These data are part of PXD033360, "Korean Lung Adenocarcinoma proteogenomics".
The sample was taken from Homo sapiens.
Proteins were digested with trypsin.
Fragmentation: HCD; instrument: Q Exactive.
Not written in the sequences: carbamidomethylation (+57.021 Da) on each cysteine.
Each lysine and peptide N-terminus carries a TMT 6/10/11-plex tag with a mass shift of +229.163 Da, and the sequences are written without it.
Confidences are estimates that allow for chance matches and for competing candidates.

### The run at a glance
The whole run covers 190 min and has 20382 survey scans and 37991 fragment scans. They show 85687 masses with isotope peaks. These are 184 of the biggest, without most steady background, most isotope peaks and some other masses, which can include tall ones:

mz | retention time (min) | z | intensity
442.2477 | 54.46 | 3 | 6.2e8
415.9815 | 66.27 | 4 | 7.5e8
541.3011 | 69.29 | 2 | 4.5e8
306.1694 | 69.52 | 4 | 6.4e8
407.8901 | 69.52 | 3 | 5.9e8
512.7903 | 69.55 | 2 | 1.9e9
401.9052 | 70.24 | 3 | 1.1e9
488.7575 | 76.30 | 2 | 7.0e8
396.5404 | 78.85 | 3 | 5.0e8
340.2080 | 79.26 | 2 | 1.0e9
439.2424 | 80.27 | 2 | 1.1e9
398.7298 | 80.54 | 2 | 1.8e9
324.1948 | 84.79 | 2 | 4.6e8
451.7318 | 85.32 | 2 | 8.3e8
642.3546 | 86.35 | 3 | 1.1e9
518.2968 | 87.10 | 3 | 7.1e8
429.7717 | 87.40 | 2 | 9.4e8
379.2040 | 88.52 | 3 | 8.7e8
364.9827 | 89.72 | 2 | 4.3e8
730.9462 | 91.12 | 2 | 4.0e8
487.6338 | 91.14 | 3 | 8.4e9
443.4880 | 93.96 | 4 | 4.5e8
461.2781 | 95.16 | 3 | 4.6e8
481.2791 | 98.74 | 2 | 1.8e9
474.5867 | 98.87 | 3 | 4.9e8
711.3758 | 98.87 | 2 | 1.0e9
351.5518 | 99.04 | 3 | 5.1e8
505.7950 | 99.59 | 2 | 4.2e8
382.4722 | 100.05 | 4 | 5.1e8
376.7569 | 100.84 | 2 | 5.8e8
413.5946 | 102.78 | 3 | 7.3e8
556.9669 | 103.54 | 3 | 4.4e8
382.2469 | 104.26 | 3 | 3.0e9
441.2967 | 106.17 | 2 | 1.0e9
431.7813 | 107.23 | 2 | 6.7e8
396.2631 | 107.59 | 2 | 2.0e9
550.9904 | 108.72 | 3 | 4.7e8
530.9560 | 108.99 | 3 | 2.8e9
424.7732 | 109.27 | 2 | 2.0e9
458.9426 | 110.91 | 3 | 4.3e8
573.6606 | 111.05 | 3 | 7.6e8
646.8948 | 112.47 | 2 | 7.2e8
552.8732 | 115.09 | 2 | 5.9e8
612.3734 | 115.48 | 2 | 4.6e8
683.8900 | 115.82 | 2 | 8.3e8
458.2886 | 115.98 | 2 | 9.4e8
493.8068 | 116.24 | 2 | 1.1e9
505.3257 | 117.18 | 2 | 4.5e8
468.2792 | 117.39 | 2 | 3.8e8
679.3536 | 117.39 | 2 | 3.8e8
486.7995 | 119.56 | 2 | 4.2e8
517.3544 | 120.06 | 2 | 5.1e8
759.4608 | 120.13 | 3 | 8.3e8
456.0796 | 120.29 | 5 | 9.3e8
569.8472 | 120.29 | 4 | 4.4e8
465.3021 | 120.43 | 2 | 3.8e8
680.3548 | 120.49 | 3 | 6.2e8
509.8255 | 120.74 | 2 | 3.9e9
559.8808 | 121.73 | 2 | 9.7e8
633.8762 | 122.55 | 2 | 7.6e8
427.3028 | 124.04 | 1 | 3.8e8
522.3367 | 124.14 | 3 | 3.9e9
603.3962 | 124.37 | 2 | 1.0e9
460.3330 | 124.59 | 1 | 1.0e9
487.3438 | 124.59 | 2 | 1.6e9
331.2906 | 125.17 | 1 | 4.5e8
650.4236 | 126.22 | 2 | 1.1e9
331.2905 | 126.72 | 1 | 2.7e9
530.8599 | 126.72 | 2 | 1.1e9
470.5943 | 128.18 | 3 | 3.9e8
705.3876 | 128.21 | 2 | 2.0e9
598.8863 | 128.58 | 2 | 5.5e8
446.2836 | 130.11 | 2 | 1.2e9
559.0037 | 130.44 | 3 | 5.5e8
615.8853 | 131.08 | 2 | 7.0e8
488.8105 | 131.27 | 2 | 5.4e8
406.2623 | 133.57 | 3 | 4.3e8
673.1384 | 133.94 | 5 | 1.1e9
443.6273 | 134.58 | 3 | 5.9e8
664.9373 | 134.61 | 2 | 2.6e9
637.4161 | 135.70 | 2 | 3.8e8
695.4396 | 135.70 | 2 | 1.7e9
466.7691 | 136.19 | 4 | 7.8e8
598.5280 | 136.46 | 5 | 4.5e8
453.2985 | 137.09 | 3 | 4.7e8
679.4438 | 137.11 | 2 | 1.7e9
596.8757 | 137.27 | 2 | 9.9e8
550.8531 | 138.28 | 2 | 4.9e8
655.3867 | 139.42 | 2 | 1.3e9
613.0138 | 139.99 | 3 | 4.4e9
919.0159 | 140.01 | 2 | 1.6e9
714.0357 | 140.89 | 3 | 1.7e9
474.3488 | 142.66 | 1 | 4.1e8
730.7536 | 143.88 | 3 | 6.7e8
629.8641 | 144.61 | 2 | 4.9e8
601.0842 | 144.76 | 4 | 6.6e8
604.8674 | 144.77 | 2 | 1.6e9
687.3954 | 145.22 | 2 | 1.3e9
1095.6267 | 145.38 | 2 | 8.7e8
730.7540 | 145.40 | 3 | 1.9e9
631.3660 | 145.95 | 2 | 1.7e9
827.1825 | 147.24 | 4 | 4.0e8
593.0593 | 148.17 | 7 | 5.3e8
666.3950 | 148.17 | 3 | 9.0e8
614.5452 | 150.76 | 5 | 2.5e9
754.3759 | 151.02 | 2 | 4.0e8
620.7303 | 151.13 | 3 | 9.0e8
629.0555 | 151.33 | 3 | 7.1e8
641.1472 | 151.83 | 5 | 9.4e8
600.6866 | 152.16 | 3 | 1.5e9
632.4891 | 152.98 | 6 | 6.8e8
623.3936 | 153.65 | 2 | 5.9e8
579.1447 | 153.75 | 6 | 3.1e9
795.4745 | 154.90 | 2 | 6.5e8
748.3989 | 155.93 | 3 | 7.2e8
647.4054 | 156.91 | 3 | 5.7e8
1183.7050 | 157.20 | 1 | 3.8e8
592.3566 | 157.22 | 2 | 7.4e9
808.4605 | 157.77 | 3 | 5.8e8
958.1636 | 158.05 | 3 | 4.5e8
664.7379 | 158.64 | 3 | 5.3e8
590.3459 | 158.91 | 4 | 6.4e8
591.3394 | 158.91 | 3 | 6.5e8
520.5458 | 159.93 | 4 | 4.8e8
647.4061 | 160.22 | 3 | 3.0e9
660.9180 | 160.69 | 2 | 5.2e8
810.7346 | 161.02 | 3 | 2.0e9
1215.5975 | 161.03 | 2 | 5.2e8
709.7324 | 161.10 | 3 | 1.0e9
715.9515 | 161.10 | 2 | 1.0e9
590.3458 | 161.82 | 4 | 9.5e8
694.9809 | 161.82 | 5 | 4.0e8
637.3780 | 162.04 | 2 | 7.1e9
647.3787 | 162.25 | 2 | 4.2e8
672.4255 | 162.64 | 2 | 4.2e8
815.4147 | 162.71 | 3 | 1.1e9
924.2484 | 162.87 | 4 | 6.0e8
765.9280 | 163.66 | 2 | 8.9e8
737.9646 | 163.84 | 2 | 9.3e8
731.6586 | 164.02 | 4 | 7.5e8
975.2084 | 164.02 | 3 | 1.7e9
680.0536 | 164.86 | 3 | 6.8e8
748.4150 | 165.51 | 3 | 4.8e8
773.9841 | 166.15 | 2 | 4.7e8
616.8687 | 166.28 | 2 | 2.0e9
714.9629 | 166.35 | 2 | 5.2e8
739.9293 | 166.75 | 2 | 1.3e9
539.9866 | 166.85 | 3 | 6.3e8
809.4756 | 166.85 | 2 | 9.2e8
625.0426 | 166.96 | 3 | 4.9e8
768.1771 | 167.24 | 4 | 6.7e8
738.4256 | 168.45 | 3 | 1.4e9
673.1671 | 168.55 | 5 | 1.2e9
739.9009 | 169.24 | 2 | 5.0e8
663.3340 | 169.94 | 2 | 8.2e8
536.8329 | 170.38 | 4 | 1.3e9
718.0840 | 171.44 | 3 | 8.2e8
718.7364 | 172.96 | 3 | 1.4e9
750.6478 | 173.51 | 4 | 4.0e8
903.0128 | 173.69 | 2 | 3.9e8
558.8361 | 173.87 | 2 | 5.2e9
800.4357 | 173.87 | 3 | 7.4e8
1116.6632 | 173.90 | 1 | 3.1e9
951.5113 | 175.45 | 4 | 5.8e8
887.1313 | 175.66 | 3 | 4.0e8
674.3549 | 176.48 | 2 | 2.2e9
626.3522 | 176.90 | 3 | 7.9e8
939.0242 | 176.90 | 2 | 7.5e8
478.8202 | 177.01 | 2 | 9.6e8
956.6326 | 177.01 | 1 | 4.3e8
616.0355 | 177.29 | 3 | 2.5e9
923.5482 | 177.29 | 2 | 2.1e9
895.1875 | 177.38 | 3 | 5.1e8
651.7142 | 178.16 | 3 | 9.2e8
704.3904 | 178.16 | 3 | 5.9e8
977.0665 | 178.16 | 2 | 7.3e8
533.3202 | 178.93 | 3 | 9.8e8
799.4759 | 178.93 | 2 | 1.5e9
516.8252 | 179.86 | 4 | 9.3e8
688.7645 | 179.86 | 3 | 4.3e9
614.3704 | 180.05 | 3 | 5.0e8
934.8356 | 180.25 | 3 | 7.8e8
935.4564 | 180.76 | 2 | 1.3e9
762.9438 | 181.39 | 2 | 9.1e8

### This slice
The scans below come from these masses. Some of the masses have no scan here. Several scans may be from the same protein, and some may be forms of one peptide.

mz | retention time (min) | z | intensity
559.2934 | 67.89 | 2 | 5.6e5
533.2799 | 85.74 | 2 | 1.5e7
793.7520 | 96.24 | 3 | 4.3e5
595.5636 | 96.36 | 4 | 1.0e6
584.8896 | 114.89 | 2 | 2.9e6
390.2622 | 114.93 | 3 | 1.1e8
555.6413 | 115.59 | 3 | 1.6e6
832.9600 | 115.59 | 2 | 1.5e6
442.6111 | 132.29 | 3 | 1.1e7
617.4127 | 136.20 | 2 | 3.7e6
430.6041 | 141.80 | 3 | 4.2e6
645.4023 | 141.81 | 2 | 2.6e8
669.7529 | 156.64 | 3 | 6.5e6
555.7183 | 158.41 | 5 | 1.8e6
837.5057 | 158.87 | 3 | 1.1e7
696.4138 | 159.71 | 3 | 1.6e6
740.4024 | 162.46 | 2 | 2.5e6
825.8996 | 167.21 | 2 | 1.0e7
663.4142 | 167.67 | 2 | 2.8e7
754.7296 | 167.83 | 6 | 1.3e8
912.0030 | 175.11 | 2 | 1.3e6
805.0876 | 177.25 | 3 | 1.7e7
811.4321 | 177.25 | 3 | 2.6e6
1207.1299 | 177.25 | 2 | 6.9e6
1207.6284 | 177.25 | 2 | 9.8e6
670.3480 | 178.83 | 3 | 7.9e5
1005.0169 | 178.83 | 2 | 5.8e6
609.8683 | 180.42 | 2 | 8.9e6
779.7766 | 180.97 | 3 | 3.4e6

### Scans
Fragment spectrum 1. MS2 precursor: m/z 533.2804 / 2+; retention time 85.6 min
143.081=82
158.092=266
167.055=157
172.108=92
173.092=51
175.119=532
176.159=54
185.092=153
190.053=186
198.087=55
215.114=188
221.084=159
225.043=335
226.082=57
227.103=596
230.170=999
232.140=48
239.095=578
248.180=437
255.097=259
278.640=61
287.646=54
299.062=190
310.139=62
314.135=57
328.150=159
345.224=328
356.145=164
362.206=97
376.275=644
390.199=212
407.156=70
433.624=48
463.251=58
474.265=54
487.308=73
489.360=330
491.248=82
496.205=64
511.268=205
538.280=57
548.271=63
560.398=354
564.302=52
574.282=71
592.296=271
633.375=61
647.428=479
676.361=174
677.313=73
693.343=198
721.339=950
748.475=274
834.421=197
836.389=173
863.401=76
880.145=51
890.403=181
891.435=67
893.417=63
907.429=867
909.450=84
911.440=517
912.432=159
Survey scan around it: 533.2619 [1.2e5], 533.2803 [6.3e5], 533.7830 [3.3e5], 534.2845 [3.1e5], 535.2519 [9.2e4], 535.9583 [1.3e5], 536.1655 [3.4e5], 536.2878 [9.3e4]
Interpreted peaks: 175.12 -> y1 | 232.14 -> y2 | 345.22 -> y3 | 474.27 -> y4 | 676.36 -> y6 | 390.20 -> b1 | 491.25 -> b2 | 592.30 -> b3 | 721.34 -> b4 | 834.42 -> b5 | 891.44 -> b6 | 158.09 -> y1-NH3 | 215.11 -> y2-NH3 | 574.28 -> b3-H2O | 362.21 -> a1 | 463.25 -> a2 | 564.30 -> a3 | 693.34 -> a4 | 230.17 -> cleaved tag
Best candidate: CTTELGR 99%
Source protein: Peroxiredoxin-6 (PRDX6, P30041)

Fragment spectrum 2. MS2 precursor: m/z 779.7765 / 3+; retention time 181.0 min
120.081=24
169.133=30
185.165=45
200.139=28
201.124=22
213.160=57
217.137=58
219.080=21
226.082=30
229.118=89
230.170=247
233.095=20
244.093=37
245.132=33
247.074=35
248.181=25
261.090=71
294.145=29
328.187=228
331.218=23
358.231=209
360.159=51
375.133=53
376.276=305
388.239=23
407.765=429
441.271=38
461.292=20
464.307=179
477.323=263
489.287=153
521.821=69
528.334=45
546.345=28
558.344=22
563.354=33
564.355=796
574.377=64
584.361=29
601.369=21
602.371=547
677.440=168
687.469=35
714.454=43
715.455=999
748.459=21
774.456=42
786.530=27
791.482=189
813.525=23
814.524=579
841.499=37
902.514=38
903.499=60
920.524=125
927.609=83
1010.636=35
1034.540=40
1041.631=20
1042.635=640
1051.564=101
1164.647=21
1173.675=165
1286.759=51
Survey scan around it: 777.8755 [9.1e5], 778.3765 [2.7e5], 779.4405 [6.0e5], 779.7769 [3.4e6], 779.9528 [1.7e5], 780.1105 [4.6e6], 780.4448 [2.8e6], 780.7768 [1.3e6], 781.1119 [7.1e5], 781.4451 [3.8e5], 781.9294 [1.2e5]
Interpreted peaks: 376.28 -> y1 | 477.32 -> y2 | 564.36 -> y3 | 677.44 -> y4 | 791.48 -> y5 | 920.52 -> y6 | 1051.56 -> y7 | 1164.65 -> y8 | 331.22 -> b1 | 388.24 -> b2 | 489.29 -> b3 | 602.37 -> b4 | 715.46 -> b5 | 814.52 -> b6 | 927.61 -> b7 | 1042.64 -> b8 | 1173.68 -> b9 | 1286.76 -> b10 | 546.35 -> y3-H2O | 774.46 -> y5-NH3 | 902.51 -> y6-H2O | 903.50 -> y6-NH3 | 1034.54 -> y7-NH3 | 584.36 -> b4-H2O | 461.29 -> a3 | 574.38 -> a4 | 786.53 -> a6 | 185.17 -> internal-IV-CO | 201.12 -> internal-IS | 213.16 -> internal-IV | 217.14 -> internal-ML-CO | 219.08 -> internal-DM-CO | 226.08 -> internal-EN-H2O | 229.12 -> internal-ID | 233.10 -> internal-ME-CO | 244.09 -> internal-EN | 245.13 -> internal-ML | 247.07 -> internal-DM | 261.09 -> internal-ME | 328.19 -> internal-VID | 360.16 -> internal-IDM | 375.13 -> internal-MEN | 441.27 -> internal-IVID | 230.17 -> cleaved tag
Best candidate: TGTIIVIDMLMENISTK 99%
Source protein: Tyrosine-protein phosphatase non-receptor type 6 (PTPN6, P29350)

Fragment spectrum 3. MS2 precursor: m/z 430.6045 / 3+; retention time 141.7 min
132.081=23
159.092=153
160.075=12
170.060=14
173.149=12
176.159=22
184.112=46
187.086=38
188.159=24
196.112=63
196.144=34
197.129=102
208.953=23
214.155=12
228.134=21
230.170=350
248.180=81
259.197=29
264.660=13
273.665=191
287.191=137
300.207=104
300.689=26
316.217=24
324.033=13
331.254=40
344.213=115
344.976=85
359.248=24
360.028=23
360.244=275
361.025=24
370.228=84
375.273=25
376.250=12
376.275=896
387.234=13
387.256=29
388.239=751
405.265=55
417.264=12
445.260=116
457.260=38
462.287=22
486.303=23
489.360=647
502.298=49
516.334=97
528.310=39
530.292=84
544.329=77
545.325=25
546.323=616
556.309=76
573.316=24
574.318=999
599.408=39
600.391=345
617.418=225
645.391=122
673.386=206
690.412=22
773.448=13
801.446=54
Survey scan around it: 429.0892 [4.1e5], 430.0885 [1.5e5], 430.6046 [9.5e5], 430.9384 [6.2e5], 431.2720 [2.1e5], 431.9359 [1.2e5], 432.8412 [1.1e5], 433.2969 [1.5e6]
Interpreted peaks: 376.28 -> y1 | 489.36 -> y2 | 617.42 -> y3 | 287.19 -> b1 | 388.24 -> b2 | 574.32 -> b3 | 673.39 -> b4 | 801.45 -> b5 | 359.25 -> y1-NH3 | 599.41 -> y3-H2O | 600.39 -> y3-NH3 | 370.23 -> b2-H2O | 556.31 -> b3-H2O | 259.20 -> a1 | 360.24 -> a2 | 546.32 -> a3 | 645.39 -> a4 | 773.45 -> a5 | 228.13 -> internal-VQ | 159.09 -> W immonium | 230.17 -> cleaved tag
Best candidate: GTWVQLK 99%
Source protein: Large ribosomal subunit protein eL21 (RPL21, P46778)

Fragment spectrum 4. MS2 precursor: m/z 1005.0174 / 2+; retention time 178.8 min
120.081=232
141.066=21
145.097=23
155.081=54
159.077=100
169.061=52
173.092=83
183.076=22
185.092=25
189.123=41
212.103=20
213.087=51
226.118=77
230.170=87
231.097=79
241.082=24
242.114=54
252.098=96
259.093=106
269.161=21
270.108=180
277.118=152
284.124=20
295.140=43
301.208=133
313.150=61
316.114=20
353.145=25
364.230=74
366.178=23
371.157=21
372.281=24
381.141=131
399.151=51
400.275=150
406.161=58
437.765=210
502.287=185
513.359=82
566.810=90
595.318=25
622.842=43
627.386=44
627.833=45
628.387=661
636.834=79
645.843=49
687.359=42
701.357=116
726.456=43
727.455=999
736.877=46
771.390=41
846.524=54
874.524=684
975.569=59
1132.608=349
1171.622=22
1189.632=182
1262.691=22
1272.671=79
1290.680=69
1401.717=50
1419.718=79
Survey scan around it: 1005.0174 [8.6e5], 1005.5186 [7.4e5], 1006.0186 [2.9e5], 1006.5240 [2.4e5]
Interpreted peaks: 189.12 -> y2 | 301.21 -> b1 | 400.28 -> b2 | 513.36 -> b3 | 628.39 -> b4 | 727.46 -> b5 | 874.52 -> b6 | 1132.61 -> b8 | 1189.63 -> b9 | 1290.68 -> b10 | 1419.72 -> b11 | 1171.62 -> b9-H2O | 1272.67 -> b10-H2O | 1401.72 -> b11-H2O | 372.28 -> a2 | 846.52 -> a6 | 1262.69 -> a10 | 141.07 -> internal-GT-H2O | 145.10 -> internal-AT-CO | 155.08 -> internal-AT-H2O | 159.08 -> internal-GT | 173.09 -> internal-AT | 213.09 -> internal-TE-H2O | 231.10 -> internal-TE | 241.08 -> internal-EE-H2O | 259.09 -> internal-EE | 277.12 -> internal-FE | 316.11 -> internal-EEG | 406.16 -> internal-FEE | 120.08 -> F immonium | 230.17 -> cleaved tag
Best candidate: AVLDVFEEGTEASAATAV 99%
Source protein: Alpha-1-antichymotrypsin (SERPINA3, P01011)

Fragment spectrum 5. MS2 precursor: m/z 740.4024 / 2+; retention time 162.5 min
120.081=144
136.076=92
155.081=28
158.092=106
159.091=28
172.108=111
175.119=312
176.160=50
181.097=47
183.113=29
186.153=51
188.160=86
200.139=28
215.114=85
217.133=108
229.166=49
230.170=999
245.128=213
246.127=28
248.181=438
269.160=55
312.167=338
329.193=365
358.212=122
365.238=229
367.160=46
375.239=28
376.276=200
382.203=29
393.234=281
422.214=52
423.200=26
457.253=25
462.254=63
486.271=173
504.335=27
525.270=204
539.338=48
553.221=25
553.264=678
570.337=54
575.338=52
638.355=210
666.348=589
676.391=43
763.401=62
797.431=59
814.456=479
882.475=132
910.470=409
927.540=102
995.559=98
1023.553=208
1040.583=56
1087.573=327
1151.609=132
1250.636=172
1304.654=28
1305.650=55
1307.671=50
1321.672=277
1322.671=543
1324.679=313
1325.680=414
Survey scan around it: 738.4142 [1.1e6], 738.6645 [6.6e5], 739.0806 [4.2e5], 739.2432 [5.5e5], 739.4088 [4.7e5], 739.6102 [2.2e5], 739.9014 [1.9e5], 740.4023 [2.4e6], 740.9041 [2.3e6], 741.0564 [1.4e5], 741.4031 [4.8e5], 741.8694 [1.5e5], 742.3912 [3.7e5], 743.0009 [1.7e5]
Interpreted peaks: 175.12 -> y1 | 329.19 -> y3 | 457.25 -> y4 | 570.34 -> y5 | 814.46 -> y7 | 927.54 -> y8 | 1087.57 -> y9 | 393.23 -> b1 | 553.26 -> b2 | 666.35 -> b3 | 763.40 -> b4 | 910.47 -> b5 | 1023.55 -> b6 | 1151.61 -> b7 | 158.09 -> y1-NH3 | 215.11 -> y2-NH3 | 312.17 -> y3-NH3 | 797.43 -> y7-NH3 | 365.24 -> a1 | 525.27 -> a2 | 638.36 -> a3 | 882.48 -> a5 | 995.56 -> a6 | 155.08 -> internal-PG | 217.13 -> internal-PF-CO | 245.13 -> internal-PF | 358.21 -> internal-LPF | 486.27 -> internal-PFLQ | 120.08 -> F immonium | 136.08 -> Y immonium | 230.17 -> cleaved tag
Best candidate: YCLPFLQPGR 99%
Source protein: Exosome RNA helicase MTR4 (MTREX, P42285)

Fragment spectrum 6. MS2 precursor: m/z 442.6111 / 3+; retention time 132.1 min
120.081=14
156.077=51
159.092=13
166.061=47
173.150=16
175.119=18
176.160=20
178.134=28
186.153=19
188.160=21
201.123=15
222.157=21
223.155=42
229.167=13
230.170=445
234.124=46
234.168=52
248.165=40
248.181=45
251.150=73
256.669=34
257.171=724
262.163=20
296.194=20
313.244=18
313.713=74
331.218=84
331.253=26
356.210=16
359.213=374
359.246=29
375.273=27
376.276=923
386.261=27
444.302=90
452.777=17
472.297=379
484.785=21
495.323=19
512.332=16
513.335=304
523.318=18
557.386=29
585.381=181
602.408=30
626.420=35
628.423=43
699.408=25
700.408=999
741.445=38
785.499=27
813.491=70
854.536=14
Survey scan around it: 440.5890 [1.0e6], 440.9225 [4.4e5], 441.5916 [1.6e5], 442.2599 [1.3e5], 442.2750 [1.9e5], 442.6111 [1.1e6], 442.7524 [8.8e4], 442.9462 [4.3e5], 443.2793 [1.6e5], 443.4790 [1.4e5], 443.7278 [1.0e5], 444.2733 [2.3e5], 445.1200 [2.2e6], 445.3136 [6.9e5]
Interpreted peaks: 376.28 -> y1 | 513.34 -> y2 | 257.17 -> y2 2+ | 626.42 -> y3 | 313.71 -> y3 2+ | 741.45 -> y4 | 854.54 -> y5 | 359.21 -> b1 | 472.30 -> b2 | 585.38 -> b3 | 700.41 -> b4 | 813.49 -> b5 | 359.25 -> y1-NH3 | 495.32 -> y2-H2O | 331.22 -> a1 | 444.30 -> a2 | 557.39 -> a3 | 785.50 -> a5 | 223.16 -> internal-LH-CO | 251.15 -> internal-LH | 230.17 -> cleaved tag
Best candidate: ELLDLHK 99%
Source protein: Sister chromatid cohesion protein PDS5 homolog A (PDS5A, Q29RF7)

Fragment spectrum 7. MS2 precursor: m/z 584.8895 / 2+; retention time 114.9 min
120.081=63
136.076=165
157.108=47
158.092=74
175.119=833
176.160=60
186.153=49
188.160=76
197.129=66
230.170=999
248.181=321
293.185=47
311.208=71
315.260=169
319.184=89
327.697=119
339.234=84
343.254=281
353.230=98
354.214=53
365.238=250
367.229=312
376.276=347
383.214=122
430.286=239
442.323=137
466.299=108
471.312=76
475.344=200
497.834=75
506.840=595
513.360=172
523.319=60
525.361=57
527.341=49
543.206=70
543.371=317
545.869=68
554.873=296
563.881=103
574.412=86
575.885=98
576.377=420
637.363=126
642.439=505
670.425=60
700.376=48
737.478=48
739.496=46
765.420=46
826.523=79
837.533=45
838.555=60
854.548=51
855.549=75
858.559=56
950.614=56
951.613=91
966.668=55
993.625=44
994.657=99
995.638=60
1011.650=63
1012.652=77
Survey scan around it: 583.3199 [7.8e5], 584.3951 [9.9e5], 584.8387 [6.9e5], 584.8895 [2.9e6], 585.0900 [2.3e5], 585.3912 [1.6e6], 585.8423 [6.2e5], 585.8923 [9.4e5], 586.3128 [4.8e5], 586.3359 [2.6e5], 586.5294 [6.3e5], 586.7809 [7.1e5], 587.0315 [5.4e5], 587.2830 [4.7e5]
Interpreted peaks: 175.12 -> y1 | 527.34 -> y4 | 826.52 -> y7 | 343.25 -> b1 | 430.29 -> b2 | 543.37 -> b3 | 642.44 -> b4 | 739.50 -> b5 | 838.56 -> b6 | 994.66 -> b7 | 497.83 -> b7 2+ | 157.11 -> y1-H2O | 158.09 -> y1-NH3 | 525.36 -> b3-H2O | 315.26 -> a1 | 966.67 -> a7 | 575.89 -> parent-H2O 2+ | 576.38 -> parent-NH3 2+ | 353.23 -> internal-PVR | 230.17 -> cleaved tag
Best candidate: LSIVPVRR 98%
Source protein: Small ribosomal subunit protein uS5 (RPS2, P15880)

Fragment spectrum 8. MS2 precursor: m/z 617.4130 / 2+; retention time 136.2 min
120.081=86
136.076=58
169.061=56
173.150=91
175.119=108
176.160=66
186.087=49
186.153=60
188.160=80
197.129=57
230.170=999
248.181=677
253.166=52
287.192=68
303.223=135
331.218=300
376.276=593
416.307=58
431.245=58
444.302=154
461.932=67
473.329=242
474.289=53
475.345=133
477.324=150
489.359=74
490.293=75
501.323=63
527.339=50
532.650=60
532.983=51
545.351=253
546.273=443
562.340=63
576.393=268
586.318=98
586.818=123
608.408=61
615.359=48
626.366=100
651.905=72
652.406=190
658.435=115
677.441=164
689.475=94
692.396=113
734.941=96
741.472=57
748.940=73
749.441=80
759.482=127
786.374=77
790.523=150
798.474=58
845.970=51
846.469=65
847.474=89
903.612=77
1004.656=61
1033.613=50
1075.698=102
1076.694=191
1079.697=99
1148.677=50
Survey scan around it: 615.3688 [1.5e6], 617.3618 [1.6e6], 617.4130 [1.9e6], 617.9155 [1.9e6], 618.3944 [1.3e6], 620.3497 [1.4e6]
Interpreted peaks: 376.28 -> y1 | 475.35 -> y2 | 576.39 -> y3 | 689.48 -> y4 | 790.52 -> y5 | 903.61 -> y6 | 331.22 -> b1 | 444.30 -> b2 | 545.35 -> b3 | 658.44 -> b4 | 759.48 -> b5 | 527.34 -> b3-H2O | 741.47 -> b5-H2O | 303.22 -> a1 | 416.31 -> a2 | 608.41 -> parent-H2O 2+ | 230.17 -> cleaved tag
Best candidate: TITITVK 99%
Source protein: Leucine-rich repeat transmembrane protein FLRT3 (FLRT3, Q9NZU0)

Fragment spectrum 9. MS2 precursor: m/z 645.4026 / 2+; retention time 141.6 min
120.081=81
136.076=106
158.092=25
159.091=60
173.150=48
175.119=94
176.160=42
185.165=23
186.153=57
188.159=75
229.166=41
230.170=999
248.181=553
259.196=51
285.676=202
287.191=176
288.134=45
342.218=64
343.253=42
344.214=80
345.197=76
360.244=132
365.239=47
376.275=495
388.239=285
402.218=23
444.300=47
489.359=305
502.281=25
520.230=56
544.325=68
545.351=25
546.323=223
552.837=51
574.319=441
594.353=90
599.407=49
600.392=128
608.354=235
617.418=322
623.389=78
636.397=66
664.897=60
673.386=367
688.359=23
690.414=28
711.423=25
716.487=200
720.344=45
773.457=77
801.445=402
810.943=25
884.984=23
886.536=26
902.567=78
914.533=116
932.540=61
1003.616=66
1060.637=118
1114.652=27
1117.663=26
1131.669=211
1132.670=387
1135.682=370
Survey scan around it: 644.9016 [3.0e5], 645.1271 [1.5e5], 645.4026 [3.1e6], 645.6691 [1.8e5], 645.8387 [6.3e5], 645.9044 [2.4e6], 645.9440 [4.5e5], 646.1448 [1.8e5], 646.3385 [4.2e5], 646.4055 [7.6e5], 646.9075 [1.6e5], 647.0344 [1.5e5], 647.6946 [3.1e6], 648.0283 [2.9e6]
The same neutral mass as scan 3, at another charge and at about the same time. Shared peaks include scan 3's b1, b2, b3, b4, b5, y1, y2 and y3.
Interpreted peaks: 376.28 -> y1 | 489.36 -> y2 | 617.42 -> y3 | 716.49 -> y4 | 902.57 -> y5 | 1003.62 -> y6 | 287.19 -> b1 | 388.24 -> b2 | 574.32 -> b3 | 673.39 -> b4 | 801.45 -> b5 | 914.53 -> b6 | 599.41 -> y3-H2O | 600.39 -> y3-NH3 | 259.20 -> a1 | 360.24 -> a2 | 546.32 -> a3 | 886.54 -> a6 | 636.40 -> parent-H2O 2+ | 288.13 -> internal-TW | 159.09 -> W immonium | 230.17 -> cleaved tag
Best candidate: GTWVQLK 99%
Source protein: Large ribosomal subunit protein eL21 (RPL21, P46778)

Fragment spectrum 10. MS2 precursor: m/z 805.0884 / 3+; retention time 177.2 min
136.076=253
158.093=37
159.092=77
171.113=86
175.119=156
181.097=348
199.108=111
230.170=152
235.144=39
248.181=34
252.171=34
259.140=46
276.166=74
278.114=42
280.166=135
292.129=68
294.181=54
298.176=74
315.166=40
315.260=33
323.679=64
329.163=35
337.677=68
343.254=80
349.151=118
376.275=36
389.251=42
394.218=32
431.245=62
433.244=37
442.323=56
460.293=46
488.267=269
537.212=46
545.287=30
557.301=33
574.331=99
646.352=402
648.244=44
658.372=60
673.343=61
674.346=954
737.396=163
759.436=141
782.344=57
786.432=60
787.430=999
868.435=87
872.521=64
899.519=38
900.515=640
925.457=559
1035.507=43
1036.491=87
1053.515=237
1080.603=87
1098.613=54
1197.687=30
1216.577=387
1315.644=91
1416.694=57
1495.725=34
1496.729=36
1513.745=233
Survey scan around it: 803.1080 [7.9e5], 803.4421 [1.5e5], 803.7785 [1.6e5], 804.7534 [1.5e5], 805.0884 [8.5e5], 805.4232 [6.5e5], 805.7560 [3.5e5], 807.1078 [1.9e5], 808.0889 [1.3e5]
Interpreted peaks: 175.12 -> y1 | 276.17 -> y2 | 389.25 -> y3 | 460.29 -> y4 | 574.33 -> y5 | 737.40 -> y6 | 868.44 -> y7 | 925.46 -> y8 | 1053.52 -> y9 | 1216.58 -> y10 | 1315.64 -> y11 | 1416.69 -> y12 | 1513.75 -> y13 | 431.25 -> b2 | 488.27 -> b3 | 674.35 -> b4 | 787.43 -> b5 | 900.52 -> b6 | 1098.61 -> b8 | 1197.69 -> b9 | 158.09 -> y1-NH3 | 259.14 -> y2-NH3 | 557.30 -> y5-NH3 | 1035.51 -> y9-H2O | 1036.49 -> y9-NH3 | 1495.73 -> y13-H2O | 1496.73 -> y13-NH3 | 1080.60 -> b8-H2O | 646.35 -> a4 | 759.44 -> a5 | 872.52 -> a6 | 171.11 -> internal-PT-CO | 181.10 -> internal-PT-H2O | 199.11 -> internal-PT | 278.11 -> internal-YN | 280.17 -> internal-PTV-H2O | 292.13 -> internal-YQ | 298.18 -> internal-PTV | 349.15 -> internal-YQG | 136.08 -> Y immonium | 159.09 -> W immonium | 230.17 -> cleaved tag
Best candidate: SNGWILPTVYQGMYNAITR 99%
Source protein: Aldo-keto reductase family 7 member A3 (AKR7A3, O95154)

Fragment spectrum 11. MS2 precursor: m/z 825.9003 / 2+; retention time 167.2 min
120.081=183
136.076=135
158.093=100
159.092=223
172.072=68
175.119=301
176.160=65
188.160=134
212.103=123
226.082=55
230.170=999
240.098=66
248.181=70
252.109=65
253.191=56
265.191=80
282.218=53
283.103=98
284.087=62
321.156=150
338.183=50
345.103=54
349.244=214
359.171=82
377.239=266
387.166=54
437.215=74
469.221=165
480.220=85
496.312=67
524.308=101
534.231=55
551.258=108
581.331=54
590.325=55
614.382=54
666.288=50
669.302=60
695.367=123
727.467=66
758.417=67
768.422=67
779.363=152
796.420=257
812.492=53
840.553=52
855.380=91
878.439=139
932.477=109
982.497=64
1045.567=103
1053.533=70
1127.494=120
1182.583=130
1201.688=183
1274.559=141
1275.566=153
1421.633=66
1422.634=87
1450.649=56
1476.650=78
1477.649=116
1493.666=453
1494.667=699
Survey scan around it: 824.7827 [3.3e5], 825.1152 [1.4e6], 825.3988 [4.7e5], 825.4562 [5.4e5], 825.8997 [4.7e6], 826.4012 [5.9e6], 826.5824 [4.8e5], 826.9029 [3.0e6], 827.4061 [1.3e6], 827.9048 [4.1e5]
Interpreted peaks: 175.12 -> y1 | 338.18 -> y2 | 469.22 -> y3 | 669.30 -> y5 | 855.38 -> y6 | 1127.49 -> y9 | 1274.56 -> y10 | 377.24 -> b1 | 524.31 -> b2 | 581.33 -> b3 | 695.37 -> b4 | 796.42 -> b5 | 982.50 -> b6 | 1053.53 -> b7 | 1182.58 -> b8 | 158.09 -> y1-NH3 | 321.16 -> y2-NH3 | 349.24 -> a1 | 496.31 -> a2 | 768.42 -> a5 | 359.17 -> internal-TWA | 387.17 -> internal-WAE | 120.08 -> F immonium | 136.08 -> Y immonium | 159.09 -> W immonium | 230.17 -> cleaved tag | 1275.57 -> y10 13C
Best candidate: FFGNTWAEMYR 99%
Source protein: Aldo-keto reductase family 7 member A3 (AKR7A3, O95154)

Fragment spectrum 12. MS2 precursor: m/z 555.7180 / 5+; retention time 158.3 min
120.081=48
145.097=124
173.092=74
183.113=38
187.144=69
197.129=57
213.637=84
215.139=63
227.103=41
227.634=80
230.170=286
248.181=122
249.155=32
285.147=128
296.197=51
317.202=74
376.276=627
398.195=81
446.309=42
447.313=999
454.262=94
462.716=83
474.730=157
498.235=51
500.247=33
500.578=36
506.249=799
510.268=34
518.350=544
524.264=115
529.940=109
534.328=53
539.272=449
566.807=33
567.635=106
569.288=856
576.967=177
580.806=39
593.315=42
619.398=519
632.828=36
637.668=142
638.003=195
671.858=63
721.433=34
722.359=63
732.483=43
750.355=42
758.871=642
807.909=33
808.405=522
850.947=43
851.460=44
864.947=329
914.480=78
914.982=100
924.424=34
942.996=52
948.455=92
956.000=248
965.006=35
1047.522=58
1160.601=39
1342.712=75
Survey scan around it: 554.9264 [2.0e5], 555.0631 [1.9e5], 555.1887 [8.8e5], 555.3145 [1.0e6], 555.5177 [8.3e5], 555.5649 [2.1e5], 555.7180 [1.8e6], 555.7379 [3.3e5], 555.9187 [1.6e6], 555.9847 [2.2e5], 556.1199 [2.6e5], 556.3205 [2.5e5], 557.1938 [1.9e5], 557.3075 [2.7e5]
Interpreted peaks: 376.28 -> y1 | 447.31 -> y2 | 518.35 -> y3 | 619.40 -> y4 | 732.48 -> y5 | 317.20 -> b1 | 454.26 -> b2 | 227.63 -> b2 2+ | 569.29 -> b3 | 285.15 -> b3 2+ | 398.20 -> b5 2+ | 924.42 -> b6 | 462.72 -> b6 2+ | 498.24 -> b7 2+ | 632.83 -> b9 2+ | 758.87 -> b11 2+ | 506.25 -> b11 3+ | 808.41 -> b12 2+ | 539.27 -> b12 3+ | 864.95 -> b13 2+ | 576.97 -> b13 3+ | 914.48 -> b14 2+ | 965.01 -> b15 2+ | 750.36 -> b11-NH3 2+ | 956.00 -> b15-H2O 2+ | 145.10 -> internal-TA-CO | 173.09 -> internal-TA | 187.14 -> internal-TI-CO | 197.13 -> internal-TI-H2O | 215.14 -> internal-TI | 227.10 -> internal-PE | 230.17 -> cleaved tag | 914.98 -> b14 2+ 13C
Best candidate: SHDPEEAIRHDVIVTIITAAK as its M+1 isotope 99%
Source protein: Sister chromatid cohesion protein PDS5 homolog A (PDS5A, Q29RF7)

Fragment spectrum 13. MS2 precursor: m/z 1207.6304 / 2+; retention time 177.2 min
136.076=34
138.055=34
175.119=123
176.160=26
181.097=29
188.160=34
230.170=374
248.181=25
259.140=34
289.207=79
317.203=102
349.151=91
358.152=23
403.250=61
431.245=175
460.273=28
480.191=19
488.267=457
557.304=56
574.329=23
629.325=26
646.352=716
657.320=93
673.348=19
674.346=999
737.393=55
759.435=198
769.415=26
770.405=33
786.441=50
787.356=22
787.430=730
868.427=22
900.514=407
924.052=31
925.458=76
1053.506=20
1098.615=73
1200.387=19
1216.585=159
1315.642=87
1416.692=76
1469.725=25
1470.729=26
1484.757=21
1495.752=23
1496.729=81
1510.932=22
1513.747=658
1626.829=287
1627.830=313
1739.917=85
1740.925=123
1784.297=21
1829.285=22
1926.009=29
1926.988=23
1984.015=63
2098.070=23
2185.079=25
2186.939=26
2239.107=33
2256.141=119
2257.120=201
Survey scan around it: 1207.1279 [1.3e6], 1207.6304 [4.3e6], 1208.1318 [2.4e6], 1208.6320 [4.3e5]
Interpreted peaks: 175.12 -> y1 | 574.33 -> y5 | 737.39 -> y6 | 868.43 -> y7 | 925.46 -> y8 | 1053.51 -> y9 | 1216.59 -> y10 | 1315.64 -> y11 | 1416.69 -> y12 | 1513.75 -> y13 | 1626.83 -> y14 | 1739.92 -> y15 | 1926.01 -> y16 | 317.20 -> b1 | 431.25 -> b2 | 488.27 -> b3 | 674.35 -> b4 | 787.43 -> b5 | 900.51 -> b6 | 1098.62 -> b8 | 259.14 -> y2-NH3 | 557.30 -> y5-NH3 | 1496.73 -> y13-NH3 | 657.32 -> b4-NH3 | 769.42 -> b5-H2O | 770.41 -> b5-NH3 | 289.21 -> a1 | 403.25 -> a2 | 460.27 -> a3 | 646.35 -> a4 | 759.44 -> a5 | 349.15 -> internal-YQG | 358.15 -> internal-NGW | 480.19 -> internal-YQGM | 136.08 -> Y immonium | 230.17 -> cleaved tag | 1627.83 -> y14 13C | 1740.93 -> y15 13C
Best candidate: SNGWILPTVYQGMYNAITR as its M+1 isotope 99%
Source protein: Aldo-keto reductase family 7 member A3 (AKR7A3, O95154)

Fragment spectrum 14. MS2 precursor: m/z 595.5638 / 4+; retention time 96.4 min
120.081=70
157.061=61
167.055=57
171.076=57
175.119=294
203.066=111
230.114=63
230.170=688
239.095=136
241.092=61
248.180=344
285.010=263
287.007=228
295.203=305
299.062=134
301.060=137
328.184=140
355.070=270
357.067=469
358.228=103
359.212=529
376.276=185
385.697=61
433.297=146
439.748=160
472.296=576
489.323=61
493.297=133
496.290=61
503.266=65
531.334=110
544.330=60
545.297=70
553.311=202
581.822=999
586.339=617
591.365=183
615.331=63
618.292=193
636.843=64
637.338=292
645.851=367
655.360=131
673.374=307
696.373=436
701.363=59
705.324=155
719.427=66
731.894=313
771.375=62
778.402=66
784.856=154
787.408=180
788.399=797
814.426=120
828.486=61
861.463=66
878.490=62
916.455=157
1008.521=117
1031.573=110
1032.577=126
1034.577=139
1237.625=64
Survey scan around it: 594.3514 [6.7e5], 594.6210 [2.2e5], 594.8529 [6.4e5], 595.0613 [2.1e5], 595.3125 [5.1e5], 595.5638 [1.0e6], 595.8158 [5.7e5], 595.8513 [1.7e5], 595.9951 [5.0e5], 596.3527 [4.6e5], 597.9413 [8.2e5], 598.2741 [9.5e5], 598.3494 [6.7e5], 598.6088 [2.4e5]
Interpreted peaks: 376.28 -> y1 | 433.30 -> y2 | 295.20 -> y3 2+ | 878.49 -> y6 | 439.75 -> y6 2+ | 496.29 -> y7 2+ | 553.31 -> y8 2+ | 581.82 -> y9 2+ | 645.85 -> y10 2+ | 696.37 -> y11 2+ | 731.89 -> y12 2+ | 359.21 -> b1 | 472.30 -> b2 | 586.34 -> b3 | 673.37 -> b4 | 788.40 -> b5 | 916.46 -> b6 | 861.46 -> y6-NH3 | 636.84 -> y10-H2O 2+ | 637.34 -> y10-NH3 2+ | 787.41 -> y13-NH3 2+ | 655.36 -> b4-H2O | 771.38 -> b5-NH3 | 203.07 -> internal-SD | 230.11 -> internal-TQ | 230.17 -> cleaved tag
Best candidate: EINSDQATQGNISSDRGK as its M+1 isotope 99%
Source protein: Sister chromatid cohesion protein PDS5 homolog A (PDS5A, Q29RF7)

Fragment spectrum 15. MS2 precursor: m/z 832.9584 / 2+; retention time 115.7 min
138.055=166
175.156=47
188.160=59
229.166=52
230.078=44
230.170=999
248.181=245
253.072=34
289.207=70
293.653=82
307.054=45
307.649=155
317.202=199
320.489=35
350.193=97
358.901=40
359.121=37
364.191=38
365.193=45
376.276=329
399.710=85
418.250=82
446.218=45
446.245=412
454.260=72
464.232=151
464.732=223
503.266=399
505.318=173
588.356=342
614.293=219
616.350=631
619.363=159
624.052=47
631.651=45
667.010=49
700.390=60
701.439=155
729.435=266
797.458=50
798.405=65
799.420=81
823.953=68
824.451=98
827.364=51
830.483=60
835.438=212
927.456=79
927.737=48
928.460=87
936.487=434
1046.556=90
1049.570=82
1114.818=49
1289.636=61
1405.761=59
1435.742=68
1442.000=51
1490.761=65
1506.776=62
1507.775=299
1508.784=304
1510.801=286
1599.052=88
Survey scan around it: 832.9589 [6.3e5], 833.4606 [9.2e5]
Interpreted peaks: 376.28 -> y1 | 505.32 -> y2 | 619.36 -> y3 | 835.44 -> y5 | 936.49 -> y6 | 1049.57 -> y7 | 317.20 -> b1 | 446.25 -> b2 | 503.27 -> b3 | 616.35 -> b4 | 729.44 -> b5 | 830.48 -> b6 | 1046.56 -> b8 | 1289.64 -> b10 | 289.21 -> a1 | 418.25 -> a2 | 588.36 -> a4 | 701.44 -> a5 | 823.95 -> parent-H2O 2+ | 824.45 -> parent-NH3 2+ | 230.17 -> cleaved tag
Best candidate: SEGLITSENEK 99%
Source protein: Tyrosine-protein phosphatase non-receptor type 12 (PTPN12, Q05209)

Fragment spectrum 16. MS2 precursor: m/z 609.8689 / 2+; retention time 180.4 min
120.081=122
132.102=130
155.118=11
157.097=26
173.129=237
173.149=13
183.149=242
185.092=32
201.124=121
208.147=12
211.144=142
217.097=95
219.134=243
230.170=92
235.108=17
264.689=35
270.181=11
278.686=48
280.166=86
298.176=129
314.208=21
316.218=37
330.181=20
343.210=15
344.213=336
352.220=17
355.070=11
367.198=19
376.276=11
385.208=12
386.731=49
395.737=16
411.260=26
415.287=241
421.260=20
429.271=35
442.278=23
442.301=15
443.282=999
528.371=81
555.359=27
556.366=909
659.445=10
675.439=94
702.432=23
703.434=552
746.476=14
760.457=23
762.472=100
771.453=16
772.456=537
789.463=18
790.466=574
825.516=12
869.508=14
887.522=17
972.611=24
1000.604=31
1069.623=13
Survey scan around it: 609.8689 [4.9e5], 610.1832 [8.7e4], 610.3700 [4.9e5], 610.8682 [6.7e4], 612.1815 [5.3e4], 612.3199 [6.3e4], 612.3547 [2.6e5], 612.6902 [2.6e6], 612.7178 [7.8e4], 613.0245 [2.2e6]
Interpreted peaks: 132.10 -> y1 | 219.13 -> y2 | 429.27 -> y4 | 344.21 -> b1 | 443.28 -> b2 | 556.37 -> b3 | 703.43 -> b4 | 790.47 -> b5 | 887.52 -> b6 | 1000.60 -> b7 | 201.12 -> y2-H2O | 314.21 -> y3-H2O | 411.26 -> y4-H2O | 772.46 -> b5-H2O | 869.51 -> b6-H2O | 1069.62 -> b8-H2O | 316.22 -> a1 | 415.29 -> a2 | 528.37 -> a3 | 675.44 -> a4 | 762.47 -> a5 | 972.61 -> a7 | 157.10 -> internal-SP-CO | 183.15 -> internal-PL-CO | 185.09 -> internal-SP | 211.14 -> internal-PL | 217.10 -> internal-FS-H2O | 235.11 -> internal-FS | 280.17 -> internal-SPL-H2O | 298.18 -> internal-SPL | 385.21 -> internal-SPLS | 120.08 -> F immonium | 230.17 -> cleaved tag
Best candidate: NVIFSPLSI 99%
Source protein: Alpha-1-antichymotrypsin (SERPINA3, P01011)

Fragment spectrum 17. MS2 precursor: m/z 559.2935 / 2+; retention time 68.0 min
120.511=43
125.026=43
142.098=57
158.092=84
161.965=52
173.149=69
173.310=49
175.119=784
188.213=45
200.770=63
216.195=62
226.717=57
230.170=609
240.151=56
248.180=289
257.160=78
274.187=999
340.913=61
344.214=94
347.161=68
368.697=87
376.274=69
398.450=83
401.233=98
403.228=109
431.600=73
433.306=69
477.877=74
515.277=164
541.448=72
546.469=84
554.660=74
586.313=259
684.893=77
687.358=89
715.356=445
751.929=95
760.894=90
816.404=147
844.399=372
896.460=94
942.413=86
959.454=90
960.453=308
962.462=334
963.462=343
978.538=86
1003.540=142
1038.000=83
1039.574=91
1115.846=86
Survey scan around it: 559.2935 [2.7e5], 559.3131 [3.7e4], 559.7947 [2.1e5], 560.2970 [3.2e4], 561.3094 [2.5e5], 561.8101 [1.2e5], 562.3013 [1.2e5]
Interpreted peaks: 175.12 -> y1 | 274.19 -> y2 | 403.23 -> y3 | 344.21 -> b1 | 401.23 -> b2 | 515.28 -> b3 | 586.31 -> b4 | 715.36 -> b5 | 844.40 -> b6 | 158.09 -> y1-NH3 | 257.16 -> y2-NH3 | 687.36 -> a5 | 816.40 -> a6 | 230.17 -> cleaved tag
Best candidate: NGNAEEVR 99%
Source protein: Oxysterol-binding protein-related protein 1 (OSBPL1A, Q9BXW6)

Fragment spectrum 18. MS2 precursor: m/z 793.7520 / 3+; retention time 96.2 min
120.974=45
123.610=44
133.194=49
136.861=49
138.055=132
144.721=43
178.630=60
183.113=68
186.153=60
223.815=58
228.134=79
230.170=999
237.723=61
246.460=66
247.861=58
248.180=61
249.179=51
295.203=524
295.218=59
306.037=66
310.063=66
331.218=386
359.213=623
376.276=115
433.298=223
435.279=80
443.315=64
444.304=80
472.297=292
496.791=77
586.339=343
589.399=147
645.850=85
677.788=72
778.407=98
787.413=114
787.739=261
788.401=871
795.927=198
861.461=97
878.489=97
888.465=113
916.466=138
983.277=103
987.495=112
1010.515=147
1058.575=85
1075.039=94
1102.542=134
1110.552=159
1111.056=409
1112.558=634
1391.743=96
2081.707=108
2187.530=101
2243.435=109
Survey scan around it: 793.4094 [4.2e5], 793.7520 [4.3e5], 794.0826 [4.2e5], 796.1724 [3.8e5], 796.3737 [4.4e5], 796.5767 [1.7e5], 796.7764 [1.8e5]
Interpreted peaks: 376.28 -> y1 | 433.30 -> y2 | 589.40 -> y3 | 295.20 -> y3 2+ | 878.49 -> y6 | 645.85 -> y10 2+ | 1391.74 -> y11 | 795.93 -> y13 2+ | 1010.52 -> y17 2+ | 359.21 -> b1 | 472.30 -> b2 | 586.34 -> b3 | 788.40 -> b5 | 916.47 -> b6 | 987.50 -> b7 | 861.46 -> y6-NH3 | 331.22 -> a1 | 444.30 -> a2 | 888.47 -> a6 | 787.41 -> parent-H2O 3+ | 787.74 -> parent-NH3 3+ | 228.13 -> internal-IN | 230.17 -> cleaved tag
Best candidate: EINSDQATQGNISSDRGK as its M+1 isotope 99%
Source protein: Sister chromatid cohesion protein PDS5 homolog A (PDS5A, Q29RF7)

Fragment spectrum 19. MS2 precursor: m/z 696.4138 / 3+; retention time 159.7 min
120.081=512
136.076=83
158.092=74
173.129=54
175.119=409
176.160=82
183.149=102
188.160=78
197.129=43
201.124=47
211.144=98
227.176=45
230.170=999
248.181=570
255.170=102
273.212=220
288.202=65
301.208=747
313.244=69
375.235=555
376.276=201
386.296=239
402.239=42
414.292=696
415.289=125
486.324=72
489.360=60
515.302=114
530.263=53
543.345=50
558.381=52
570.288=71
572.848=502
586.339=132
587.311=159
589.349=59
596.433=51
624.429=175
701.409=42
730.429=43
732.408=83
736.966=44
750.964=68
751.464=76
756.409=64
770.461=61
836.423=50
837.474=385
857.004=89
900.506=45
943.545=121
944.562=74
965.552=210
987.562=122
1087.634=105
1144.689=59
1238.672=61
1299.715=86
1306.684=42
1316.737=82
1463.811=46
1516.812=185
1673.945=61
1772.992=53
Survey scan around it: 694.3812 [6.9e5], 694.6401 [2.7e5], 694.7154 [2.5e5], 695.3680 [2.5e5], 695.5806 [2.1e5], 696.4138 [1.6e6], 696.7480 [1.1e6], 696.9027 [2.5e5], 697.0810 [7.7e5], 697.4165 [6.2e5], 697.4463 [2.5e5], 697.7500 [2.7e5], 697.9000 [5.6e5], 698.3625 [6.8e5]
Interpreted peaks: 175.12 -> y1 | 288.20 -> y2 | 375.24 -> y3 | 587.31 -> y5 | 1144.69 -> y8 | 572.85 -> y8 2+ | 1316.74 -> y10 | 1463.81 -> y11 | 732.41 -> y11 2+ | 1673.95 -> y13 | 837.47 -> y13 2+ | 301.21 -> b1 | 414.29 -> b2 | 624.43 -> b4 | 943.55 -> b7 | 750.96 -> b10 2+ | 857.00 -> b12 2+ | 158.09 -> y1-NH3 | 570.29 -> y5-NH3 | 1299.72 -> y10-NH3 | 273.21 -> a1 | 386.30 -> a2 | 596.43 -> a4 | 173.13 -> internal-SL-CO | 183.15 -> internal-IP-CO | 201.12 -> internal-SL | 211.14 -> internal-IP | 530.26 -> internal-PLFGN[+0.9840] | 558.38 -> internal-SLK | 120.08 -> F immonium | 230.17 -> cleaved tag | 751.46 -> b10 2+ 13C
Best candidate: AIPLFGN[+0.9840]SLKPDSLR 99%
Source protein: Aldo-keto reductase family 7 member A3 (AKR7A3, O95154)

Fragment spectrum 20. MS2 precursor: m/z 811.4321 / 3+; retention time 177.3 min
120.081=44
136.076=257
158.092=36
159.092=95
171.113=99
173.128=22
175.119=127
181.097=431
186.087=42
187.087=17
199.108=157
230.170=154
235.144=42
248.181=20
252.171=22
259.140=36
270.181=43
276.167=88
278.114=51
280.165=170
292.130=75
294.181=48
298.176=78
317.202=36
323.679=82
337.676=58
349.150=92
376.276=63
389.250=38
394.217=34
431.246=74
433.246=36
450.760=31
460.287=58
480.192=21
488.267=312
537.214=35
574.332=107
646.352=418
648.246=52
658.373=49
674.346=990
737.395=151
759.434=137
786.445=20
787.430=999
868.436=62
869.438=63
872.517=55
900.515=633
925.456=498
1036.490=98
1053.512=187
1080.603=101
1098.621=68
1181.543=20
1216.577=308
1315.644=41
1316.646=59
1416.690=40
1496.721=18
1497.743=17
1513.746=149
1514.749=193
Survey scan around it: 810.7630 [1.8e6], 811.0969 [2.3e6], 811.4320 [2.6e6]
Interpreted peaks: 175.12 -> y1 | 276.17 -> y2 | 389.25 -> y3 | 460.29 -> y4 | 574.33 -> y5 | 737.40 -> y6 | 868.44 -> y7 | 925.46 -> y8 | 1053.51 -> y9 | 1216.58 -> y10 | 1315.64 -> y11 | 1416.69 -> y12 | 317.20 -> b1 | 431.25 -> b2 | 488.27 -> b3 | 674.35 -> b4 | 787.43 -> b5 | 900.52 -> b6 | 158.09 -> y1-NH3 | 259.14 -> y2-NH3 | 1036.49 -> y9-NH3 | 646.35 -> a4 | 759.43 -> a5 | 872.52 -> a6 | 186.09 -> internal-QG | 278.11 -> internal-YN | 292.13 -> internal-YQ | 349.15 -> internal-YQG | 480.19 -> internal-YQGM | 136.08 -> Y immonium | 159.09 -> W immonium | 230.17 -> cleaved tag | 869.44 -> y7 13C | 1316.65 -> y11 13C
Best candidate: SNGWILP[+15.9949]TVYQGMYNAITR as its M+3 isotope 90%
Source protein: Aldo-keto reductase family 7 member A3 (AKR7A3, O95154)

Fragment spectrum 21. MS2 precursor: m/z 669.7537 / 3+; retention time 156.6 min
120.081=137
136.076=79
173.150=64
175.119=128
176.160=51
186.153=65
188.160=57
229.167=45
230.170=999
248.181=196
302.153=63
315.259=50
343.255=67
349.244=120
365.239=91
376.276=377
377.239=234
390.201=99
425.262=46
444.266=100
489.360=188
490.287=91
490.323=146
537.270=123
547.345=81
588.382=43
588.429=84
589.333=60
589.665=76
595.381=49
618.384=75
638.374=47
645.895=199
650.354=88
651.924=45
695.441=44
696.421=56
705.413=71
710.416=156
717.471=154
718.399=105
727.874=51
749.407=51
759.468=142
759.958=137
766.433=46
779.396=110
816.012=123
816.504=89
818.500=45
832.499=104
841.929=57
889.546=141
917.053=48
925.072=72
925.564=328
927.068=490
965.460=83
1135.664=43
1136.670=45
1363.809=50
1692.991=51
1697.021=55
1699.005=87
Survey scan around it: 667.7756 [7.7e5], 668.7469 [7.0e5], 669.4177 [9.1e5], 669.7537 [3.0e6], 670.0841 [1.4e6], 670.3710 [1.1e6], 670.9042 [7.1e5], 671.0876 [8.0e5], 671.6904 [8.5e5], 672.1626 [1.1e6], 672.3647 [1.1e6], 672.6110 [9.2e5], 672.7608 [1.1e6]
Interpreted peaks: 376.28 -> y1 | 489.36 -> y2 | 588.43 -> y3 | 717.47 -> y4 | 832.50 -> y5 | 595.38 -> y6 2+ | 651.92 -> y7 2+ | 695.44 -> y8 2+ | 759.47 -> y10 2+ | 816.01 -> y11 2+ | 377.24 -> b1 | 490.32 -> b2 | 547.35 -> b3 | 618.38 -> b4 | 705.41 -> b5 | 818.50 -> b6 | 588.38 -> b7 2+ | 645.90 -> b8 2+ | 710.42 -> b9 2+ | 759.96 -> b10 2+ | 349.24 -> a1 | 120.08 -> F immonium | 230.17 -> cleaved tag
Best candidate: FLGASLKDEVLK 99%
Source protein: Small ribosomal subunit protein uS5 (RPS2, P15880)

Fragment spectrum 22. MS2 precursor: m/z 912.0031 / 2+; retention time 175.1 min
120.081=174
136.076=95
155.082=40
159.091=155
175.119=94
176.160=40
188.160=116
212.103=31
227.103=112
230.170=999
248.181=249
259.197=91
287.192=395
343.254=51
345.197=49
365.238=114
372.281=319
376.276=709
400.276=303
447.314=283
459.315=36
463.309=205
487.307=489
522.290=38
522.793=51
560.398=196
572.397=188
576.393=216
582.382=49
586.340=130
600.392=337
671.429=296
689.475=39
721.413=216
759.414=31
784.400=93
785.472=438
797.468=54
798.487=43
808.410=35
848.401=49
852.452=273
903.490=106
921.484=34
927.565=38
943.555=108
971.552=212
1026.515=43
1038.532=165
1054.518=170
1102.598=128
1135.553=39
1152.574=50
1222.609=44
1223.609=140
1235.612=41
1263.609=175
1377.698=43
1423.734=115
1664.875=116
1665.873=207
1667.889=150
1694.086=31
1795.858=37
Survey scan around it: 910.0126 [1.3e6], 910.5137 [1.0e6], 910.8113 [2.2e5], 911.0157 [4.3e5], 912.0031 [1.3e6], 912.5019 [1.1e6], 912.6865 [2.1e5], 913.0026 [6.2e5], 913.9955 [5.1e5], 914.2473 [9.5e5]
Interpreted peaks: no assignments
Best candidate: unknown

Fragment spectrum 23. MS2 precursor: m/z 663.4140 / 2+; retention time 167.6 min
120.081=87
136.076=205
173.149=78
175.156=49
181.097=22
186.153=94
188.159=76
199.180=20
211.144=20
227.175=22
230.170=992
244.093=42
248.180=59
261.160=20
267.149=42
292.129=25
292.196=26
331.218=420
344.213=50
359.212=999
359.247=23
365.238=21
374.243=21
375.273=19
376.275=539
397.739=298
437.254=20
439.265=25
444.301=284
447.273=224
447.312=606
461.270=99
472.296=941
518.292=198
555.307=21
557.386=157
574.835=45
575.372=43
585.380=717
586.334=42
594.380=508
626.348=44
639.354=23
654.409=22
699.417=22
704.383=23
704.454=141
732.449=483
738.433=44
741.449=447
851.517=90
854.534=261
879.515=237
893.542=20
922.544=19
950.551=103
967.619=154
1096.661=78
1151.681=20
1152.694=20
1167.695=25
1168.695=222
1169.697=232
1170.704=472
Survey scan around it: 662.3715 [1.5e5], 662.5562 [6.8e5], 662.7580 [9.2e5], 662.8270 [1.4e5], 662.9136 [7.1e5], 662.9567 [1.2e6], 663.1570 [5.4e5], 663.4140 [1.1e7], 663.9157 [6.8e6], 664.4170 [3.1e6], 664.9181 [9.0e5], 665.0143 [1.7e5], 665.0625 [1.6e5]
Same neutral mass as scan 6, at another charge, but 35 min later. Recurring here: that scan's b1, b2, b3, y1, y4 and y5.
Interpreted peaks: 376.28 -> y1 | 741.45 -> y4 | 854.53 -> y5 | 967.62 -> y6 | 359.21 -> b1 | 472.30 -> b2 | 585.38 -> b3 | 950.55 -> b6 | 359.25 -> y1-NH3 | 331.22 -> a1 | 444.30 -> a2 | 557.39 -> a3 | 654.41 -> parent-H2O 2+ | 199.18 -> internal-LL-CO | 227.18 -> internal-LL | 230.17 -> cleaved tag
Best candidate: ELLDLHK 70%; something unlisted 30%
Source protein: Sister chromatid cohesion protein PDS5 homolog A (PDS5A, Q29RF7), if the peptide is right

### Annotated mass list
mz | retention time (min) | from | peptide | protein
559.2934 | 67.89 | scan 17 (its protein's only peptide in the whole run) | NGNAEEVR | OSBPL1A (rests on one peptide)
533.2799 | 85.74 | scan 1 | CTTELGR | PRDX6
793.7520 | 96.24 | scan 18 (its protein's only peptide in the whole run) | EINSDQATQGNISSDRGK as its M+1 isotope | PDS5A (rests on one peptide)
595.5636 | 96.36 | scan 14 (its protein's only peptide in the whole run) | EINSDQATQGNISSDRGK as its M+1 isotope | PDS5A (rests on one peptide)
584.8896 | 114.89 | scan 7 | LSIVPVRR | RPS2
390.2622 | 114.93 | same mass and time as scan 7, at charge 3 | LSIVPVRR | RPS2
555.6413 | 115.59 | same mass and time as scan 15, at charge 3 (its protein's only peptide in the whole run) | SEGLITSENEK | PTPN12 (rests on one peptide)
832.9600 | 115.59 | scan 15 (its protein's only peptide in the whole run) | SEGLITSENEK | PTPN12 (rests on one peptide)
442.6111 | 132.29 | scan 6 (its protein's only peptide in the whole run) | ELLDLHK | PDS5A (rests on one peptide)
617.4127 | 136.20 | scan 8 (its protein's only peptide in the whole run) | TITITVK | FLRT3 (rests on one peptide)
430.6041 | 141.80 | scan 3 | GTWVQLK | RPL21
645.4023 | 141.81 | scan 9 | GTWVQLK | RPL21
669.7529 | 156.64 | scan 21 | FLGASLKDEVLK | RPS2
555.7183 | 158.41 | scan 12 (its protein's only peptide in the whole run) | SHDPEEAIRHDVIVTIITAAK as its M+1 isotope | PDS5A (rests on one peptide)
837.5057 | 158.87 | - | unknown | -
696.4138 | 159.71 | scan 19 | AIPLFGN[+0.9840]SLKPDSLR | AKR7A3
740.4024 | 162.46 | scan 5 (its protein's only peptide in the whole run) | YCLPFLQPGR | MTREX (rests on one peptide)
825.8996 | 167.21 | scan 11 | FFGNTWAEMYR | AKR7A3
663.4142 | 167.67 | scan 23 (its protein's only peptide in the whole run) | ELLDLHK (uncertain) | PDS5A, if the peptide is right (rests on one peptide)
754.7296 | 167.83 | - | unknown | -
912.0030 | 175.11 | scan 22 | unknown | -
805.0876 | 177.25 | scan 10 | SNGWILPTVYQGMYNAITR | AKR7A3
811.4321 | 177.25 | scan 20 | SNGWILP[+15.9949]TVYQGMYNAITR as its M+3 isotope | AKR7A3
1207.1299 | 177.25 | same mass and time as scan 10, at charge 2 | SNGWILPTVYQGMYNAITR | AKR7A3
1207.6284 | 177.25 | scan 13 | SNGWILPTVYQGMYNAITR as its M+1 isotope | AKR7A3
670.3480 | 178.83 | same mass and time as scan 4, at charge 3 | AVLDVFEEGTEASAATAV | SERPINA3
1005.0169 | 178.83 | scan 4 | AVLDVFEEGTEASAATAV | SERPINA3
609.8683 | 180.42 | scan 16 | NVIFSPLSI | SERPINA3
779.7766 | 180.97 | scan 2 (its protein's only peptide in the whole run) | TGTIIVIDMLMENISTK | PTPN6 (rests on one peptide)

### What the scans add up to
- Scans 4 and 16: 2 peptides of Alpha-1-antichymotrypsin (SERPINA3, P01011). These scans cover residues 72-80 and 361-378 of its 423 residues.
- Scans 6, 12, 14 and 18: 3 peptides of Sister chromatid cohesion protein PDS5 homolog A (PDS5A, Q29RF7). These scans cover residues 369-389, 518-524 and 1220-1237 of its 1337 residues. Scan 23 may belong here too.
- Scans 7 and 21: 2 peptides of Small ribosomal subunit protein uS5 (RPS2, P15880). These scans cover residues 97-108 and 160-167 of its 293 residues.
- Scans 10, 11, 13, 19 and 20: 3 peptides of Aldo-keto reductase family 7 member A3 (AKR7A3, O95154). These scans cover residues 78-92, 159-177 and 223-233 of its 331 residues.